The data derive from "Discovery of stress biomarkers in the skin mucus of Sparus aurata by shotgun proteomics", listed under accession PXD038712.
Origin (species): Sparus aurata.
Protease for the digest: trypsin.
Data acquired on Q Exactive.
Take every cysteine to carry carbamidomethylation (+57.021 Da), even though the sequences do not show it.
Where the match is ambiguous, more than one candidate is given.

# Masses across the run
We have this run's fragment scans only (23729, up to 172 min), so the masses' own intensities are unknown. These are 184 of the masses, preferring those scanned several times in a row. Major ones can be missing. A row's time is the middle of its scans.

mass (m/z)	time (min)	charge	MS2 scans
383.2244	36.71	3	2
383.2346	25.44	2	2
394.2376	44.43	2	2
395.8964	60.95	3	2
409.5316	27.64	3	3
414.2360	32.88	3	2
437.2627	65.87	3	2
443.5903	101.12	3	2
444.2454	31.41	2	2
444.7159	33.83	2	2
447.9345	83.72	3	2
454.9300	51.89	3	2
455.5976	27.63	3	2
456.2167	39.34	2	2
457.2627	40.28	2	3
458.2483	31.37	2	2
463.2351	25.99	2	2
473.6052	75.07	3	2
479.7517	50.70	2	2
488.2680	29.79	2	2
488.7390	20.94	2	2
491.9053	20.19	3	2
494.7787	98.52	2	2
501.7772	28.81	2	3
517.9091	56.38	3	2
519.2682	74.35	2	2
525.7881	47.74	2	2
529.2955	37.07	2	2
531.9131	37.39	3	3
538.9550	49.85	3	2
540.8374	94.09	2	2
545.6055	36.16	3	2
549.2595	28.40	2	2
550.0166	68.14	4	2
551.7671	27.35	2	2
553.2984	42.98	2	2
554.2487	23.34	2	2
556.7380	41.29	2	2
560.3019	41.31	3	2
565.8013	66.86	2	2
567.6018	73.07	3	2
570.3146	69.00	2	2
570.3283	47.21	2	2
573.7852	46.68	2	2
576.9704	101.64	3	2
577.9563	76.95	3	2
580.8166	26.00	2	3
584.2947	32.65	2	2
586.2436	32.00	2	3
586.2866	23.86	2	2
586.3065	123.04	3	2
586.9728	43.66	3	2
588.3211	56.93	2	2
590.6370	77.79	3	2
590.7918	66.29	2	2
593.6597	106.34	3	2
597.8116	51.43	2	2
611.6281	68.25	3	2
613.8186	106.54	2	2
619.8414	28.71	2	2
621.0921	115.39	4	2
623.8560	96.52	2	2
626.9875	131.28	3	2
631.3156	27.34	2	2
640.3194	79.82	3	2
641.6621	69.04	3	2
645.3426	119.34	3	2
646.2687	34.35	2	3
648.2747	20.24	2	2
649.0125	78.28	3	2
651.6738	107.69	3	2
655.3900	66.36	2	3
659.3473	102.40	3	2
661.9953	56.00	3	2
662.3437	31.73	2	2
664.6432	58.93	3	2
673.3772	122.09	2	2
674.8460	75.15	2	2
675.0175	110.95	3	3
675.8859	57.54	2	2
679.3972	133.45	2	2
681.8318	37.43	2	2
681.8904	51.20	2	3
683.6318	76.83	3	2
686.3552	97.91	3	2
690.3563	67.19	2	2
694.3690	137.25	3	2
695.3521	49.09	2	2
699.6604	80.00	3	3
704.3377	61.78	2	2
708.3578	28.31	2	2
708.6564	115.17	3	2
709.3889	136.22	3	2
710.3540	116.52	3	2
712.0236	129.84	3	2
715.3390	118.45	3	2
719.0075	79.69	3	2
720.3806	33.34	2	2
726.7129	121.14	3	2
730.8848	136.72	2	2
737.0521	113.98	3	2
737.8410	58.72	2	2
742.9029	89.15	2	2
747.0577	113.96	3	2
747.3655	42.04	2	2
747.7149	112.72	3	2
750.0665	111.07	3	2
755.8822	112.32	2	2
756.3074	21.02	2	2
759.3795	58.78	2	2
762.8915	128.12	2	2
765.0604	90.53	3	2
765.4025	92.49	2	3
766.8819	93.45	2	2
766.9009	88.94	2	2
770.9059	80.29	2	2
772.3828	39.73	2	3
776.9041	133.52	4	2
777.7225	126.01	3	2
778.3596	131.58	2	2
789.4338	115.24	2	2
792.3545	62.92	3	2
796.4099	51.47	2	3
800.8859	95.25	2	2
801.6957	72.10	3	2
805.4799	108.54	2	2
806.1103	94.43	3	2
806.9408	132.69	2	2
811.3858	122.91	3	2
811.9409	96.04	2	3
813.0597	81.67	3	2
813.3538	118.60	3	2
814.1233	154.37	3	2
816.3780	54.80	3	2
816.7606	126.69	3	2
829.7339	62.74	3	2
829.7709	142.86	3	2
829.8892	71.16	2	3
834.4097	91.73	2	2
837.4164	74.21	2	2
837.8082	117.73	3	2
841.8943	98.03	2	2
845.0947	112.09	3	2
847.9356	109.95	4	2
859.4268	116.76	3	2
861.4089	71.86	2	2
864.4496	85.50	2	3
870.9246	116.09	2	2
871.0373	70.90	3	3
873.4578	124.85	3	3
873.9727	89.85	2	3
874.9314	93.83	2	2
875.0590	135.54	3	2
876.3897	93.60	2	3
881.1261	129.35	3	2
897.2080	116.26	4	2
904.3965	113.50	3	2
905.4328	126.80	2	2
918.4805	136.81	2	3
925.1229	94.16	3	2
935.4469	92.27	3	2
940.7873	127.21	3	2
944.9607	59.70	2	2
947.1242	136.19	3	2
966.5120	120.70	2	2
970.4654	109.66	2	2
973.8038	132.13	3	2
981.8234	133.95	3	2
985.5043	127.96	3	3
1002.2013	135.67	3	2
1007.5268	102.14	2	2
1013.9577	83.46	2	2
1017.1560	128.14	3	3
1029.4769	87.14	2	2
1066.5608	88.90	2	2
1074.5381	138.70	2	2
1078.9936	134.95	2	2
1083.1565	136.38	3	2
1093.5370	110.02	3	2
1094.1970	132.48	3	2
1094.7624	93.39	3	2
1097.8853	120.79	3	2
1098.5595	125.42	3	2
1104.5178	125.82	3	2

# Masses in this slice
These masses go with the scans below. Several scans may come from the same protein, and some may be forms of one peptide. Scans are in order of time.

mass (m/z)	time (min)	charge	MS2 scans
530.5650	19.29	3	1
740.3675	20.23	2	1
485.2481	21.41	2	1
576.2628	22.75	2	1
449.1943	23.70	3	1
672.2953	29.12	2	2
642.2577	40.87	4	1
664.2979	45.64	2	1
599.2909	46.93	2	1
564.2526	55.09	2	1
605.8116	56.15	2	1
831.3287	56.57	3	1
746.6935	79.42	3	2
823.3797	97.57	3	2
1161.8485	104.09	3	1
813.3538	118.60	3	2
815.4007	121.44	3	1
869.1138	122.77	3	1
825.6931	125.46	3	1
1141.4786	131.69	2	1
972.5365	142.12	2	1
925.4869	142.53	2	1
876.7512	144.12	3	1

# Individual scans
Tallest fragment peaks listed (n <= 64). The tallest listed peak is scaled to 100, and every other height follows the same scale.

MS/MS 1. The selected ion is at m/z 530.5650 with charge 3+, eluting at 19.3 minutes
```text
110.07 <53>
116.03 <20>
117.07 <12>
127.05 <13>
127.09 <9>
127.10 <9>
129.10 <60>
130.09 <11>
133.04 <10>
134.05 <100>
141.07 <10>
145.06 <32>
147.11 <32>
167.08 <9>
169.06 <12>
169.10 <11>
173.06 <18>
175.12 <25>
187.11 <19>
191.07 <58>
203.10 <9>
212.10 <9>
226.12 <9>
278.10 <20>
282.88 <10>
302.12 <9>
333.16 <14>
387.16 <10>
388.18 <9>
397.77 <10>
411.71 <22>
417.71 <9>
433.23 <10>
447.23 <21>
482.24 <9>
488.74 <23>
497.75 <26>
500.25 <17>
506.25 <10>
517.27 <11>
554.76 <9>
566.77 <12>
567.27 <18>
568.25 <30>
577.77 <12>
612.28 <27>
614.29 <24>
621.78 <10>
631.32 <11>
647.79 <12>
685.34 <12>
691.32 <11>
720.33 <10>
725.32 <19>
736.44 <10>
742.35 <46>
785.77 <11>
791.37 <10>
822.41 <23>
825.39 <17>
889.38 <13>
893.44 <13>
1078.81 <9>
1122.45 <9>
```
Fragment assignments:
134.05 → y1 +D
191.07 → y2 +G
278.10 → y3 +S
388.18 → b3 +ACR
685.34 → b6 +PIS
822.41 → b7 +H
411.71 → b7 2+
893.44 → b8 +A
447.23 → b8 2+
497.75 → b9 2+ +T
577.77 → b10 2+ +C
116.03 → y1-H2O
173.06 → y2-H2O
488.74 → b9-H2O 2+
612.28 → b11-H2O 2+
647.79 → b12-H2O 2+
691.32 → b13-H2O 2+
117.07 → int(SG-CO)
127.05 → int(SG-H2O)
145.06 → int(SG)
110.07 → H immonium
133.04 → C(cam) immonium
Proposed peptide: ACRPISHATCSASGD
Confidence: secure, 99%
Protein: Fc gamma binding protein (FCGBP, A0A671TVG4)

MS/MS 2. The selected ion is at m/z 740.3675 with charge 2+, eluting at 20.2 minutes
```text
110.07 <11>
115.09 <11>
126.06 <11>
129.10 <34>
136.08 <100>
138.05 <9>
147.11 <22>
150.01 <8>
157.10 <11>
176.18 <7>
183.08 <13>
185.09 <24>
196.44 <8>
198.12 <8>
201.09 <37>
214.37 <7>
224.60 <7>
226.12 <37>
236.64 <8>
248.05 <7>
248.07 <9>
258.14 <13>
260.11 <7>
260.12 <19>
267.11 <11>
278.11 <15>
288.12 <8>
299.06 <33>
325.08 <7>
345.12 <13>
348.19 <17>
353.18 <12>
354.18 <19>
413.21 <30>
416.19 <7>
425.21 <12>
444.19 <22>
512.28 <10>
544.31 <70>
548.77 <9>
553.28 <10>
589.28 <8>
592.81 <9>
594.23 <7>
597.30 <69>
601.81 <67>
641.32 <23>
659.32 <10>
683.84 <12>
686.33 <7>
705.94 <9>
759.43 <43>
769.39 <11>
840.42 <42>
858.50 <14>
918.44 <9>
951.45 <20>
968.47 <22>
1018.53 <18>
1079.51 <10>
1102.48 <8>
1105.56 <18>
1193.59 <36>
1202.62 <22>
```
Fragment assignments:
147.11 → y1 +K
348.19 → y3 +NS
544.31 → y5 +PV
759.43 → y7 +SK
858.50 → y8 +V
1018.53 → y9 +C
1105.56 → y10 +S
553.28 → y10 2+
1202.62 → y11 +P
601.81 → y11 2+
278.11 → b3 +GGY
129.10 → y1-H2O
592.81 → y11-H2O 2+
260.11 → b3-H2O
444.19 → b5-H2O
345.12 → int(PSC)
659.32 → int(PSCVSK)
136.08 → Y immonium
Proposed peptide: GGYPSCVSKPVNSK
Confidence: secure, 99%
Protein: Fc gamma binding protein (FCGBP, A0A671TVG4)

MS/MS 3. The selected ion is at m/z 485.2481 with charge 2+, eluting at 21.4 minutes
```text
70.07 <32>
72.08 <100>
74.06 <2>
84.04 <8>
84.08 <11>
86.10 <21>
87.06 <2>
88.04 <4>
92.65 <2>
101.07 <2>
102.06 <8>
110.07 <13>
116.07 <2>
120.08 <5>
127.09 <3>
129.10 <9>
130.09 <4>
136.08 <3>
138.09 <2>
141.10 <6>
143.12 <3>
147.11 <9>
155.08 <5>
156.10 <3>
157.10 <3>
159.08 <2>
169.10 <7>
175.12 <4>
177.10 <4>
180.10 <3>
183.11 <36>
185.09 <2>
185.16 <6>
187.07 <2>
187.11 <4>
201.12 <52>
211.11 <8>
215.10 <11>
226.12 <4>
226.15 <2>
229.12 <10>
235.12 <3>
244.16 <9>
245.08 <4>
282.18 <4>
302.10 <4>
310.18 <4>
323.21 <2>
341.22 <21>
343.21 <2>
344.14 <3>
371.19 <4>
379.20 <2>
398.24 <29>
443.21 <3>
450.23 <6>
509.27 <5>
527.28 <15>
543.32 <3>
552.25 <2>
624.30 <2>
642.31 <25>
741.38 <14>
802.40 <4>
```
Fragment assignments:
147.11 → y1 +K
244.16 → y2 +P
341.22 → y3 +P
398.24 → y4 +G
527.28 → y5 +E
642.31 → y6 +D
741.38 → y7 +V
371.19 → y7 2+
229.12 → b2 +EV
443.21 → b4 +VD
129.10 → y1-H2O
130.09 → y1-NH3
226.15 → y2-H2O
323.21 → y3-H2O
509.27 → y5-H2O
624.30 → y6-H2O
211.11 → b2-H2O
310.18 → b3-H2O
102.06 → a1
201.12 → a2
127.09 → int(GP-CO)
155.08 → int(GP)
159.08 → int(EG-CO)
187.07 → int(EG)
187.11 → int(VD-CO)
215.10 → int(VD)
245.08 → int(DE)
302.10 → int(DEG)
344.14 → int(VDE)
70.07 → P immonium
72.08 → V immonium
84.04 → E-H2O immonium
84.08 → K-NH3 immonium
88.04 → D immonium
Proposed peptide: EVVDEGPPK
Confidence: secure, 99%
Protein: peptidylprolyl isomerase (FKBP3, A0A671YNT9)

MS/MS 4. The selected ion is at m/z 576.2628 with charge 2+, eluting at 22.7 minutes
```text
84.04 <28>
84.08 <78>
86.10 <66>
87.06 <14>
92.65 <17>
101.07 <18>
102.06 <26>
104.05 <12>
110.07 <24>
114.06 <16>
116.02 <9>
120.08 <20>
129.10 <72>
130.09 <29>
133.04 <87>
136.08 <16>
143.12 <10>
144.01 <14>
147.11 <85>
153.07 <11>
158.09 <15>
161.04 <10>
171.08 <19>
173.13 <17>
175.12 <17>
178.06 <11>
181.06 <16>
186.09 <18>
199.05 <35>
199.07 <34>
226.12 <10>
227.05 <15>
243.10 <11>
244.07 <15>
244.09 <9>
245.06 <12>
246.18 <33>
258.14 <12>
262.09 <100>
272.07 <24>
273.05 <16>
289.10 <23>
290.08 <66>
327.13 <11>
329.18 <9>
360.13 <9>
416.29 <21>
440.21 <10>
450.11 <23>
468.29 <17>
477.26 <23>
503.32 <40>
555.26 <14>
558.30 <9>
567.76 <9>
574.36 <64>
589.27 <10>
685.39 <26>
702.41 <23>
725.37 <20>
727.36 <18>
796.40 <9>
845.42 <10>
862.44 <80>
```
Fragment assignments:
147.11 → y1 +K
246.18 → y2 +V
416.29 → y4 +GL
503.32 → y5 +S
574.36 → y6 +A
702.41 → y7 +Q
862.44 → y8 +C
290.08 → b2 +CE
450.11 → b3 +C
129.10 → y1-H2O
130.09 → y1-NH3
685.39 → y7-NH3
845.42 → y8-NH3
272.07 → b2-H2O
133.04 → a1
262.09 → a2
258.14 → int(SGL)
289.10 → int(CQ)
329.18 → int(ASGL)
360.13 → int(CQA)
84.04 → E-H2O immonium
84.08 → K-NH3 immonium
86.10 → L/I immonium
101.07 → Q immonium
102.06 → E immonium
Proposed peptide: CECQASGLVK
Confidence: secure, 99%
Protein: Fc gamma binding protein (FCGBP, A0A671TVG4)

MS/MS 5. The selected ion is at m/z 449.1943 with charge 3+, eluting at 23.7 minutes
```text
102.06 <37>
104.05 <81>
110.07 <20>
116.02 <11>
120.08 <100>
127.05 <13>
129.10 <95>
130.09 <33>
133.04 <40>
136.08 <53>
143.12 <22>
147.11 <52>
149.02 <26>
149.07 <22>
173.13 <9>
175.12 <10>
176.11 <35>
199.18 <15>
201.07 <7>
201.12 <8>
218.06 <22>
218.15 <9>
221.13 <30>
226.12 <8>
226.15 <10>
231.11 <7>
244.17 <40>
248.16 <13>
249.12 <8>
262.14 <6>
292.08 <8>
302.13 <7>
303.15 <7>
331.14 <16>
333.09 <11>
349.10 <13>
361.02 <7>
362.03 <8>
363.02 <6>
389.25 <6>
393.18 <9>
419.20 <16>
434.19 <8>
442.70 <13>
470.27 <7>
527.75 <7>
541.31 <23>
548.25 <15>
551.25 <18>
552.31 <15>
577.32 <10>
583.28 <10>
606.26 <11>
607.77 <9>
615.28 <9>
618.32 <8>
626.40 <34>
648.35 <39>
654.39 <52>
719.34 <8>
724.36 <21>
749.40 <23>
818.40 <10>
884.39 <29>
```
Fragment assignments:
147.11 → y1 +K
389.25 → y3 +NK
552.31 → y4 +Y
724.36 → y6 +GD
884.39 → y7 +C
442.70 → y7 2+
527.75 → y9 2+ +GL
607.77 → y10 2+ +C
292.08 → b2 +MC
349.10 → b3 +G
129.10 → y1-H2O
130.09 → y1-NH3
434.19 → y7-NH3 2+
331.14 → int(CGL)
333.09 → int(CGD)
104.05 → M immonium
133.04 → C(cam) immonium
136.08 → Y immonium
Proposed peptide: MCGLCGDYNKK
Confidence: secure, 99%
Protein: Fc gamma binding protein (FCGBP, A0A671TVG4)

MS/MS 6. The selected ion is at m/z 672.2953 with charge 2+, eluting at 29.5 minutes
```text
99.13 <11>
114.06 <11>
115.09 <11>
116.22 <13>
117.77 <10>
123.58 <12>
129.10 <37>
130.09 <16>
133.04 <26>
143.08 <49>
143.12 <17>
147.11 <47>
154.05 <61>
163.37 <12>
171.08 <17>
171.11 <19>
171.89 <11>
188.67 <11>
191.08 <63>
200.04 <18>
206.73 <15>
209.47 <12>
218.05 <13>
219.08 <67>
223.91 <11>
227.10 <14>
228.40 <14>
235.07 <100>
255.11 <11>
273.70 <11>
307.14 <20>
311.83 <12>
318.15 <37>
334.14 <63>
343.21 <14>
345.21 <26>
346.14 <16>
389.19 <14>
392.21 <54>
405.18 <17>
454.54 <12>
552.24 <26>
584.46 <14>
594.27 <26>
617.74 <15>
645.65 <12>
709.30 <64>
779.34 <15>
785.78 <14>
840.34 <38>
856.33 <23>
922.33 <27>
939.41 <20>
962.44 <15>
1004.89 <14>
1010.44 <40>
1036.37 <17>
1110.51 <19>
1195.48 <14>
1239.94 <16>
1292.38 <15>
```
Fragment assignments:
147.11 → y1 +K
392.21 → y4 +STG
594.27 → y6 +SD
709.30 → y7 +D
840.34 → y8 +M
939.41 → y9 +V
1010.44 → y10 +A
235.07 → b2 +SM[+15.9949]
334.14 → b3 +V
405.18 → b4 +A
129.10 → y1-H2O
130.09 → y1-NH3
171.08 → b2-CH4SO
318.15 → int(M[+15.9949]VA)
346.14 → int(VMD)
Proposed peptide: SM[+15.9949]VAVMDSDSTGK
Confidence: secure, 99%
Protein: Calpain small 1a (capns1a, U5YQT2)

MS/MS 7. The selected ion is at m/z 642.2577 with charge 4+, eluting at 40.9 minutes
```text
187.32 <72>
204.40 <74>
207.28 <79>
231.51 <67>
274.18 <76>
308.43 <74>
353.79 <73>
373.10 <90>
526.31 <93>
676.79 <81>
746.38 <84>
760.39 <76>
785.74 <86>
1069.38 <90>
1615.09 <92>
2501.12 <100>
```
Fragment assignments:
746.38 → y6
1069.38 → b9-H2O
Proposed peptide: HSHYEDCASPCQTSCPFPEEK
Confidence: uncertain, 60%
Protein: Fc gamma binding protein (FCGBP, A0A671TVG4), if the peptide is right

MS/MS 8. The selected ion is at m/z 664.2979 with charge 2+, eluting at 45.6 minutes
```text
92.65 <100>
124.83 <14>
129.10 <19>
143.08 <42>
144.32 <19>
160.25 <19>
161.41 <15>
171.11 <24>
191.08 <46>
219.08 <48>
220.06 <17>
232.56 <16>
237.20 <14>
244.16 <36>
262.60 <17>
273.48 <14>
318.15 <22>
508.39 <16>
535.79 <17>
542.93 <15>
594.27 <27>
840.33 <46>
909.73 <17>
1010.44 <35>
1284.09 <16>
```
Compared with scan 6, the neutral mass is about 15.99 Da lighter. Recurring here: scan 6's y6, y8 and y10. Moved by the same mass: that scan's b2 to 219.08, b3 to 318.15.
Fragment assignments:
594.27 → y6
840.33 → y8 +MD
1010.44 → y10 +AV
219.08 → b2 +SM
318.15 → b3 +V
129.10 → y1-H2O
191.08 → a2
Proposed peptide: SMVAVMDSDSTGK
Confidence: probable, 90%
Protein: Calpain small 1a (capns1a, U5YQT2)

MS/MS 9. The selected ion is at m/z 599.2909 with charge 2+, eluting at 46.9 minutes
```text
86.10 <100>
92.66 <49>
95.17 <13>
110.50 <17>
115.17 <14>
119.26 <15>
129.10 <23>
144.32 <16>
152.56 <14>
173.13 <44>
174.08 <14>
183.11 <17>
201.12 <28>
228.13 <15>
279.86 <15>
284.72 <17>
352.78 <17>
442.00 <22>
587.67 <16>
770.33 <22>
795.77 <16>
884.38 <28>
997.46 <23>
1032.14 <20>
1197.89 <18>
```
Fragment assignments:
770.33 → y6
884.38 → y7 +N
997.46 → y8 +I
201.12 → b2 +SL
183.11 → b2-H2O
173.13 → a2
228.13 → int(IN)
86.10 → L/I immonium
Proposed peptide: SLINSEDYTR
Confidence: probable, 90%
Protein: NACHT, LRR and PYD domains-containing protein 5-like (LOC115590254, A0A671TP04)

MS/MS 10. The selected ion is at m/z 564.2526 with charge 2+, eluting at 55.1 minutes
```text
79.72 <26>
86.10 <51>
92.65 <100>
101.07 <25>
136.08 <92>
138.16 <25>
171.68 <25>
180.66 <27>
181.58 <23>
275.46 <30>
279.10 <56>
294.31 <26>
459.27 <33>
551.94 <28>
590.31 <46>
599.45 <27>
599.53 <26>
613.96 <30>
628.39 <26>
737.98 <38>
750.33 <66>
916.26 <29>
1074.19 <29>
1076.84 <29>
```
Fragment assignments:
459.27 → y5
590.31 → y6 +M
750.33 → y7 +C
279.10 → b2 +YD
86.10 → L/I immonium
136.08 → Y immonium
Proposed peptide: YDVCMGGGLR
Confidence: probable, 90%
Protein: Fc gamma binding protein (FCGBP, A0A671TVG4)

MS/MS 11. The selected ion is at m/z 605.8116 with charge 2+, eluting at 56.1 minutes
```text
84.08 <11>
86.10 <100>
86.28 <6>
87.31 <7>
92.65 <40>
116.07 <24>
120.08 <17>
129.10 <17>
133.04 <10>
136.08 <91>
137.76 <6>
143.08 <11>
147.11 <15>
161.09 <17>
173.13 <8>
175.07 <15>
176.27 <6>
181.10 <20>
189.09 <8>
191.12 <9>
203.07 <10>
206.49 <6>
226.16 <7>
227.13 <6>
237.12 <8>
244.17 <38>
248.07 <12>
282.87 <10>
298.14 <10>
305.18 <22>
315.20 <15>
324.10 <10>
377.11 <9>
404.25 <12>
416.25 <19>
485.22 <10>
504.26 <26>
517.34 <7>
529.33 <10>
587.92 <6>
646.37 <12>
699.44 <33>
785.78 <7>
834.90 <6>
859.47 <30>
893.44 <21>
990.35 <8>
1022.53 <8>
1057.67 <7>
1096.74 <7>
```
Fragment assignments:
147.11 → y1 +K
244.17 → y2 +P
315.20 → y3 +A
416.25 → y4 +T
529.33 → y5 +L
699.44 → y7 +GI
859.47 → y8 +C
1022.53 → y9 +Y
189.09 → b2 +ST
129.10 → y1-H2O
226.16 → y2-H2O
161.09 → a2
324.10 → int(YC)
84.08 → K-NH3 immonium
86.10 → L/I immonium
133.04 → C(cam) immonium
136.08 → Y immonium
Proposed peptide: STYCGILTAPK
Confidence: secure, 99%
Protein: Fc gamma binding protein (FCGBP, A0A671TVG4)
Further peaks fit a co-eluting peptide: DSLSCEIVSAK/2 at m/z 604.79, with b2 203.07, y3 305.18, y4 404.25, y5 517.34, y6 646.37, y8 893.44

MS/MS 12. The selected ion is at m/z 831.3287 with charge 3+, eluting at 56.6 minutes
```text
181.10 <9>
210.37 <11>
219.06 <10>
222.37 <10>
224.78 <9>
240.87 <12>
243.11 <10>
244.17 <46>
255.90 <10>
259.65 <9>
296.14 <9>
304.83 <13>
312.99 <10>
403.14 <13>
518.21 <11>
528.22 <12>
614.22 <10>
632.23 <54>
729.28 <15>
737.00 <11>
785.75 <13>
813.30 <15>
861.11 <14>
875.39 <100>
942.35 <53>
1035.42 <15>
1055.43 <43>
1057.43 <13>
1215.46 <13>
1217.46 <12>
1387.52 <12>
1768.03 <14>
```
Fragment assignments:
244.17 → y2 +PK
875.39 → y8
1035.42 → y9 +C
518.21 → y9 2+
813.30 → b7
942.35 → b8 +E
1055.43 → b9 +L
528.22 → b9 2+
1215.46 → b10 +C
729.28 → b13 2+ +GNA
632.23 → b6-H2O
243.11 → int(GNA)
403.14 → int(CGNA)
Proposed peptide: CPAN[-17.0265]SHYELCGNACPATCSDPK
Confidence: outside chance, 35%
Protein: Fc gamma binding protein (FCGBP, A0A671TVG4), if the peptide is right

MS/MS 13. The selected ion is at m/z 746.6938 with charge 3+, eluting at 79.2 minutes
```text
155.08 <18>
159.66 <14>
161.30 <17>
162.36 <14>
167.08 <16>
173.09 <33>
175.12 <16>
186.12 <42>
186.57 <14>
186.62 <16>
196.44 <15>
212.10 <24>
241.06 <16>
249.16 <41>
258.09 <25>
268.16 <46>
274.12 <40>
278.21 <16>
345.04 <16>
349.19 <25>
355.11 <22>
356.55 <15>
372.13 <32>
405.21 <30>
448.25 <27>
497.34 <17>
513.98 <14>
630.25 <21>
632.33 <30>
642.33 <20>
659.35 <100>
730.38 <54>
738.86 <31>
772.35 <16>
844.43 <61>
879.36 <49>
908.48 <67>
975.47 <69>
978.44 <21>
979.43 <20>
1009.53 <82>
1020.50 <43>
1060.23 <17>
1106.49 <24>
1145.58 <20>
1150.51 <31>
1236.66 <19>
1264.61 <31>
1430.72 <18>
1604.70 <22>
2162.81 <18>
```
Fragment assignments:
448.25 → y4
659.35 → y6 +PN
730.38 → y7 +A
844.43 → y8 +N
975.47 → y9 +M
1145.58 → y11 +GI
1604.70 → y15
173.09 → b2 +AT
1150.51 → b11
642.33 → y6-NH3
155.08 → b2-H2O
268.16 → b3-H2O
349.19 → int(YGK)
630.25 → int(PDSCGI)
Proposed peptide: ATLYGKPDSCGIMNAPNGPFK
Confidence: probable, 90%
Protein: Fc gamma binding protein (FCGBP, A0A671TVG4)

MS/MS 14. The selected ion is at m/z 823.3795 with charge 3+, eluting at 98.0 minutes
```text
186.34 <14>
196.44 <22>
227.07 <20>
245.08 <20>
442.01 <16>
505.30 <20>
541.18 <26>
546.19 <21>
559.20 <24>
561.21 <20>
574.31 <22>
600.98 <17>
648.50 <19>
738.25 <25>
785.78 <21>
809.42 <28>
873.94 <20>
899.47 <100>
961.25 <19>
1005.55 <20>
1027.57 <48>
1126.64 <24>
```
Fragment assignments:
574.31 → y4
899.47 → y7 +PEV
1027.57 → y8 +K
1126.64 → y9 +V
809.42 → y13 2+
873.94 → y14 2+ +E
559.20 → b5
541.18 → b5-H2O
227.07 → int(ED-H2O)
245.08 → int(ED)
Proposed peptide: [+42.0106]-AEDNSYESMLCVKPEVHVYR
Confidence: probable, 90%
Protein: NECAP endocytosis associated 2 (NECAP2, A0A671THZ0)

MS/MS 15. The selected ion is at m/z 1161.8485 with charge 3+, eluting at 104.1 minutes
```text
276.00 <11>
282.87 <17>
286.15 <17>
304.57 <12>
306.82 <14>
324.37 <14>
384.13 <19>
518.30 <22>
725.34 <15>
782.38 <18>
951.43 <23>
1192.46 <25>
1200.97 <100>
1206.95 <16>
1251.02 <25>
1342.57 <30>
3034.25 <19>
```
Fragment assignments:
518.30 → y4
951.43 → y8
1200.97 → y21 2+
1342.57 → y24 2+ +ALV
1192.46 → y21-NH3 2+
782.38 → b7-H2O
Proposed peptide: LGESWQVALVPGCSSACQGAWCQACSDSQRK
Confidence: uncertain, 60%
Protein: Fc gamma binding protein (FCGBP, A0A671TVG4), if the peptide is right

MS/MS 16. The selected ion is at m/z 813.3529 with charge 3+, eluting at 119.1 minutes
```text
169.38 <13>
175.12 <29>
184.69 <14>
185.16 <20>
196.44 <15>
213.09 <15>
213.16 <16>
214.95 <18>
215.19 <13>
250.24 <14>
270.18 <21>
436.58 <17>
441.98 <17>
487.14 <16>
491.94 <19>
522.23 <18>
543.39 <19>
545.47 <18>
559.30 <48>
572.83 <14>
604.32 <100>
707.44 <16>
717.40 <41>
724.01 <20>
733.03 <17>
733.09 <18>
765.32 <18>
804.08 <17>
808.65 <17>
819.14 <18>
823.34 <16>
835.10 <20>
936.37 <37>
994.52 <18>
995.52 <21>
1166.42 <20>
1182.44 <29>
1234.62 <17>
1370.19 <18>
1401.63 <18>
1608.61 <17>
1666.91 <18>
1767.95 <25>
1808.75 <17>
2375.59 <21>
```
Fragment assignments:
175.12 → y1 +R
604.32 → y5
717.40 → y6 +I
994.52 → y8 +NY
522.23 → b4
765.32 → b6 +EN
936.37 → b8 +GN
1182.44 → b10 +MD
995.52 → y8 isotope
Proposed peptide: RYSDENGNMDFDNYIGCLVR
Confidence: probable, 90%
Protein: Calpain small 1a (capns1a, U5YQT2)

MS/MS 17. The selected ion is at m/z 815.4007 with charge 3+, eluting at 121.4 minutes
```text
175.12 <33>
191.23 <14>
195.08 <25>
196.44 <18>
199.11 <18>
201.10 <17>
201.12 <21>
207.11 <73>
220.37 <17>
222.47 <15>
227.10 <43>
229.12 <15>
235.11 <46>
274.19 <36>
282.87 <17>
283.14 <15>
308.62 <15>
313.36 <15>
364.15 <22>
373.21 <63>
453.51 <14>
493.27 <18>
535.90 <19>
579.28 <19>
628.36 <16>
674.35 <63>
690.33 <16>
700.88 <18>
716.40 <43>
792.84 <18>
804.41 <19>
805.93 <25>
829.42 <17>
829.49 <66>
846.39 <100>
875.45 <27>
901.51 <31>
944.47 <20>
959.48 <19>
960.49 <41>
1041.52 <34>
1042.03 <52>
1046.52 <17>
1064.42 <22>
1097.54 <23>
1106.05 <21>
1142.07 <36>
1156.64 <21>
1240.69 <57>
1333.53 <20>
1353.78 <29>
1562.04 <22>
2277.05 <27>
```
Fragment assignments:
175.12 → y1 +R
274.19 → y2 +V
674.35 → y6
846.39 → y8 +GD
959.48 → y9 +L
1046.52 → y10 +S
829.42 → y15 2+
235.11 → b2 +YA
364.15 → b3 +E
579.28 → y11-NH3 2+
207.11 → a2
Proposed peptide: YAEYFLRPMVQSLGDSSPEVR
Confidence: probable, 90%
Protein: Karyopherin (importin) beta 3 (IPO5, A0A671UIE3)

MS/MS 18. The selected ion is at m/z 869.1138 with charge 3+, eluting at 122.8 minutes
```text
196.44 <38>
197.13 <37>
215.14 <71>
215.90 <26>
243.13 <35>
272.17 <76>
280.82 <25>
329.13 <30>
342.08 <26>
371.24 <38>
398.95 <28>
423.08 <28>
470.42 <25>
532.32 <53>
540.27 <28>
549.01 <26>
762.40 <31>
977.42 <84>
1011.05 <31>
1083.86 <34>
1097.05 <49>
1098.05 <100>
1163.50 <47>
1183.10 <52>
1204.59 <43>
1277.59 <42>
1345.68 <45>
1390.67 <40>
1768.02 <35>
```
Fragment assignments:
272.17 → y2 +PR
371.24 → y3 +V
1097.05 → y20 2+
243.13 → b2 +EI
1345.68 → b13
215.14 → a2
Proposed peptide: EIAVGDSDGRVFVYEVGEQIAVPR
Confidence: uncertain, 60%
Protein: Dynein cytoplasmic 1 intermediate chain 2 (DYNC1I2, A0A671YPM8), if the peptide is right

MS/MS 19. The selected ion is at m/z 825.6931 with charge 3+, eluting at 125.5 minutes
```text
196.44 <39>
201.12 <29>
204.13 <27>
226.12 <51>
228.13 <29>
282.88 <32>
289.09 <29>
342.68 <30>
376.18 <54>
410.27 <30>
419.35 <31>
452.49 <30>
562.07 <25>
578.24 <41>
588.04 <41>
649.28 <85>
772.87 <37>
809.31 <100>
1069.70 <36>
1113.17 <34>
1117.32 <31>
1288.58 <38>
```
Fragment assignments:
204.13 → y2 +GK
376.18 → y4 +GD
578.24 → y6 +SN[+0.9840]
649.28 → y7 +A
809.31 → y8 +C
228.13 → b2 +LN
226.12 → int(PQ)
Proposed peptide: LNPQPYFADCVFDVCASN[+0.9840]GDGK
Confidence: probable, 90%
Protein: Fc gamma binding protein (FCGBP, A0A671TVG4)

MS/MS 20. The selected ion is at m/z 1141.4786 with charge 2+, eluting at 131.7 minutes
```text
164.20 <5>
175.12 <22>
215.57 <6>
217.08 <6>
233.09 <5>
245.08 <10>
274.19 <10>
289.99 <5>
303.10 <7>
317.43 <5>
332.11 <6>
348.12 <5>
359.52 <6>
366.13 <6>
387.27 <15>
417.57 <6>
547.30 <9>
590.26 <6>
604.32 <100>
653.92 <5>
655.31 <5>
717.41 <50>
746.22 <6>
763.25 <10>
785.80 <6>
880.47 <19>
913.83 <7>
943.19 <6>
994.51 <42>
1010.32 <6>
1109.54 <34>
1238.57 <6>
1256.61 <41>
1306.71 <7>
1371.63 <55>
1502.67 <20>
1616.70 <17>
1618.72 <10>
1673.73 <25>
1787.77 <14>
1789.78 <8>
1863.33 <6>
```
Compared with scan 16, the neutral mass is about 156.09 Da lighter. Recurring here: that scan's y1, y5, y6 and y8. Moved by the same mass: scan 16's b4 to 366.13 (b3 here).
Fragment assignments:
175.12 → y1 +R
274.19 → y2 +V
387.27 → y3 +L
547.30 → y4 +C
604.32 → y5 +G
717.41 → y6 +I
880.47 → y7 +Y
994.51 → y8 +N
1109.54 → y9 +D
1256.61 → y10 +F
1371.63 → y11 +D
1502.67 → y12 +M
1616.70 → y13 +N
1673.73 → y14 +G
1787.77 → y15 +N
366.13 → b3 +YSD
233.09 → b2-H2O
348.12 → b3-H2O
763.25 → b7-NH3
217.08 → int(DE-CO)
245.08 → int(DE)
332.11 → int(SDE)
Proposed peptide: YSDENGNMDFDNYIGCLVR
Confidence: secure, 99%
Protein: Calpain small 1a (capns1a, U5YQT2)

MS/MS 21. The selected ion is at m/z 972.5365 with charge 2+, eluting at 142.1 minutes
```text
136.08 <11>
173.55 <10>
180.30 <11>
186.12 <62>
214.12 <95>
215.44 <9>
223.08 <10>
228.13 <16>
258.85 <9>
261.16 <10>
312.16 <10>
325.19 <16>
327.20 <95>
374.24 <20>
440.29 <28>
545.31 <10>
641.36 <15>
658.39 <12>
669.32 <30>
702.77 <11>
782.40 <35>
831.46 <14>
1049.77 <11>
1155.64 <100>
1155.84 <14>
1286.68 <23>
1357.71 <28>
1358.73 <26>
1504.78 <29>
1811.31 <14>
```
Fragment assignments:
261.16 → y2 +NK
374.24 → y3 +I
831.46 → y7
1155.64 → y10 +PNI
1286.68 → y11 +M
1357.71 → y12 +A
1504.78 → y13 +F
214.12 → b2 +NV
327.20 → b3 +L
440.29 → b4 +L
658.39 → b6 +FA
641.36 → b6-NH3
186.12 → a2
228.13 → int(NI)
325.19 → int(PNI)
669.32 → int(PNISQE)
Proposed peptide: NVLLFAMPNISQEIINK
Confidence: secure, 99%
Protein: IRG-type G domain-containing protein (LOC115585604, A0A671U8Q7)

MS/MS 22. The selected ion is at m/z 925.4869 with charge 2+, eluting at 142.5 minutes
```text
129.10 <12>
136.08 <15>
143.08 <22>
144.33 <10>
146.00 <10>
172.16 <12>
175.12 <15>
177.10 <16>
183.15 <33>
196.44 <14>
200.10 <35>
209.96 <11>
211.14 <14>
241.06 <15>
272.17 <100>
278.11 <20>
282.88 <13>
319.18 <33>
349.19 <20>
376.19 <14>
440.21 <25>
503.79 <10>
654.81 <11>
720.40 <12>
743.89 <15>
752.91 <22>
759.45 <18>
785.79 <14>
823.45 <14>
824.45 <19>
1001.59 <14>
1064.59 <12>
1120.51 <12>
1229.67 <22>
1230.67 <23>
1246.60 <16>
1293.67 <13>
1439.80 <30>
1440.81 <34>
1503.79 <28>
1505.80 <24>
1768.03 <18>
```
Fragment assignments:
175.12 → y1 +R
823.45 → y6
1064.59 → y8 +QL
1293.67 → y10 +ND
1503.79 → y12 +PL
143.08 → b2 +AA
200.10 → b3 +G
759.45 → y6-CH4SO
1229.67 → y10-CH4SO
1439.80 → y12-CH4SO
743.89 → y12-NH3 2+
1230.67 → y10-CH4SO isotope
1440.81 → y12-CH4SO isotope
Proposed peptide: AAGFPLNDQLFQM[+15.9949]IIR
Confidence: probable, 90%
Protein: Calpain small 1a (capns1a, U5YQT2)

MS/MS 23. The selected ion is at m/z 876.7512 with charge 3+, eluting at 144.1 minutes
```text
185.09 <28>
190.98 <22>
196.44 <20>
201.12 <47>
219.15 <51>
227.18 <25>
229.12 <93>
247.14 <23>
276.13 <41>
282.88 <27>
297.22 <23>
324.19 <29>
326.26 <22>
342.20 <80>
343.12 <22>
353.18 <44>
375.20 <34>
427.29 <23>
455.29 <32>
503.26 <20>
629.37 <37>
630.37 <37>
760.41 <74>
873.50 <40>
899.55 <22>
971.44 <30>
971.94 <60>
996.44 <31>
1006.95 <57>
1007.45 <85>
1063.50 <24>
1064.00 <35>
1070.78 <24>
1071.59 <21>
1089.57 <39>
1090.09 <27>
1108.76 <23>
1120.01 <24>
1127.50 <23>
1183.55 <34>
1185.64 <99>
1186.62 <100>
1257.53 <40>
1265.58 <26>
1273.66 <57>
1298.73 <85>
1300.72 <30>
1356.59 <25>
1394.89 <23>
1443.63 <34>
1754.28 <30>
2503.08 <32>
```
Fragment assignments:
629.37 → y5
760.41 → y6 +M
873.50 → y7 +L
1089.57 → y9 +SE
1186.62 → y10 +P
1273.66 → y11 +S
971.44 → y17 2+
1006.95 → y18 2+ +A
1063.50 → y19 2+ +L
247.14 → b2 +VF
375.20 → b3 +Q
503.26 → b4 +Q
996.44 → b9
219.15 → a2
1007.45 → y18 2+ isotope
1064.00 → y19 2+ isotope
Proposed peptide: VFQQLAGDDMEVSPSELMNILNR with a sodium ion in place of a proton (+21.982 Da) (unlocalised)
Confidence: probable, 90%
Protein: Calpain small 1a (capns1a, U5YQT2)

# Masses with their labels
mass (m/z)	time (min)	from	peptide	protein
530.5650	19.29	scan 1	ACRPISHATCSASGD	FCGBP
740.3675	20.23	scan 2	GGYPSCVSKPVNSK	FCGBP
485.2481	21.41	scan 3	EVVDEGPPK	FKBP3
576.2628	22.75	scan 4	CECQASGLVK	FCGBP
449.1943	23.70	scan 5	MCGLCGDYNKK	FCGBP
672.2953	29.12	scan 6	SM[+15.9949]VAVMDSDSTGK	capns1a
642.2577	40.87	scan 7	HSHYEDCASPCQTSCPFPEEK (uncertain)	FCGBP, if the peptide is right
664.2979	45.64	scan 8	SMVAVMDSDSTGK	capns1a
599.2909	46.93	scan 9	SLINSEDYTR	NACHT, LRR and PYD domains-containing protein 5-like (A0A671TP04)
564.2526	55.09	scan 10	YDVCMGGGLR	FCGBP
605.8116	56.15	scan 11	STYCGILTAPK	FCGBP
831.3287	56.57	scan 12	CPAN[-17.0265]SHYELCGNACPATCSDPK (only a guess)	FCGBP, if the peptide is right
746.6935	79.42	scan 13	ATLYGKPDSCGIMNAPNGPFK	FCGBP
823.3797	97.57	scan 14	[+42.0106]-AEDNSYESMLCVKPEVHVYR	NECAP2
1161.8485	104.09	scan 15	LGESWQVALVPGCSSACQGAWCQACSDSQRK (uncertain)	FCGBP, if the peptide is right
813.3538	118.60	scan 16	RYSDENGNMDFDNYIGCLVR	capns1a
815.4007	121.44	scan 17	YAEYFLRPMVQSLGDSSPEVR	IPO5
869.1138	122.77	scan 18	EIAVGDSDGRVFVYEVGEQIAVPR (uncertain)	DYNC1I2, if the peptide is right
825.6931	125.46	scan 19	LNPQPYFADCVFDVCASN[+0.9840]GDGK	FCGBP
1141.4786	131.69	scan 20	YSDENGNMDFDNYIGCLVR	capns1a
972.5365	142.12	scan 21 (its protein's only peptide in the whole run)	NVLLFAMPNISQEIINK	IRG-type G domain-containing protein (A0A671U8Q7) (rests on one peptide)
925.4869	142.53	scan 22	AAGFPLNDQLFQM[+15.9949]IIR	capns1a
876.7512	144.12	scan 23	VFQQLAGDDMEVSPSELMNILNR with a sodium ion in place of a proton (+21.982 Da) (unlocalised)	capns1a

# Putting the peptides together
- Scans 1, 2, 4, 5, 10, 11, 13 and 19: 8 peptides of Fc gamma binding protein (FCGBP, A0A671TVG4). These scans cover residues 410-423, 660-669, 1397-1407, 1417-1438, 1996-2010, 2525-2535, 2582-2602 and 2739-2748 of its 2948 residues. Scans 7, 12 and 15 may belong here too.
- Scans 6, 8, 16, 20, 22 and 23: 5 peptides of Calpain small 1a (capns1a, U5YQT2). These scans cover residues 52-74, 94-106 and 148-183 of its 216 residues.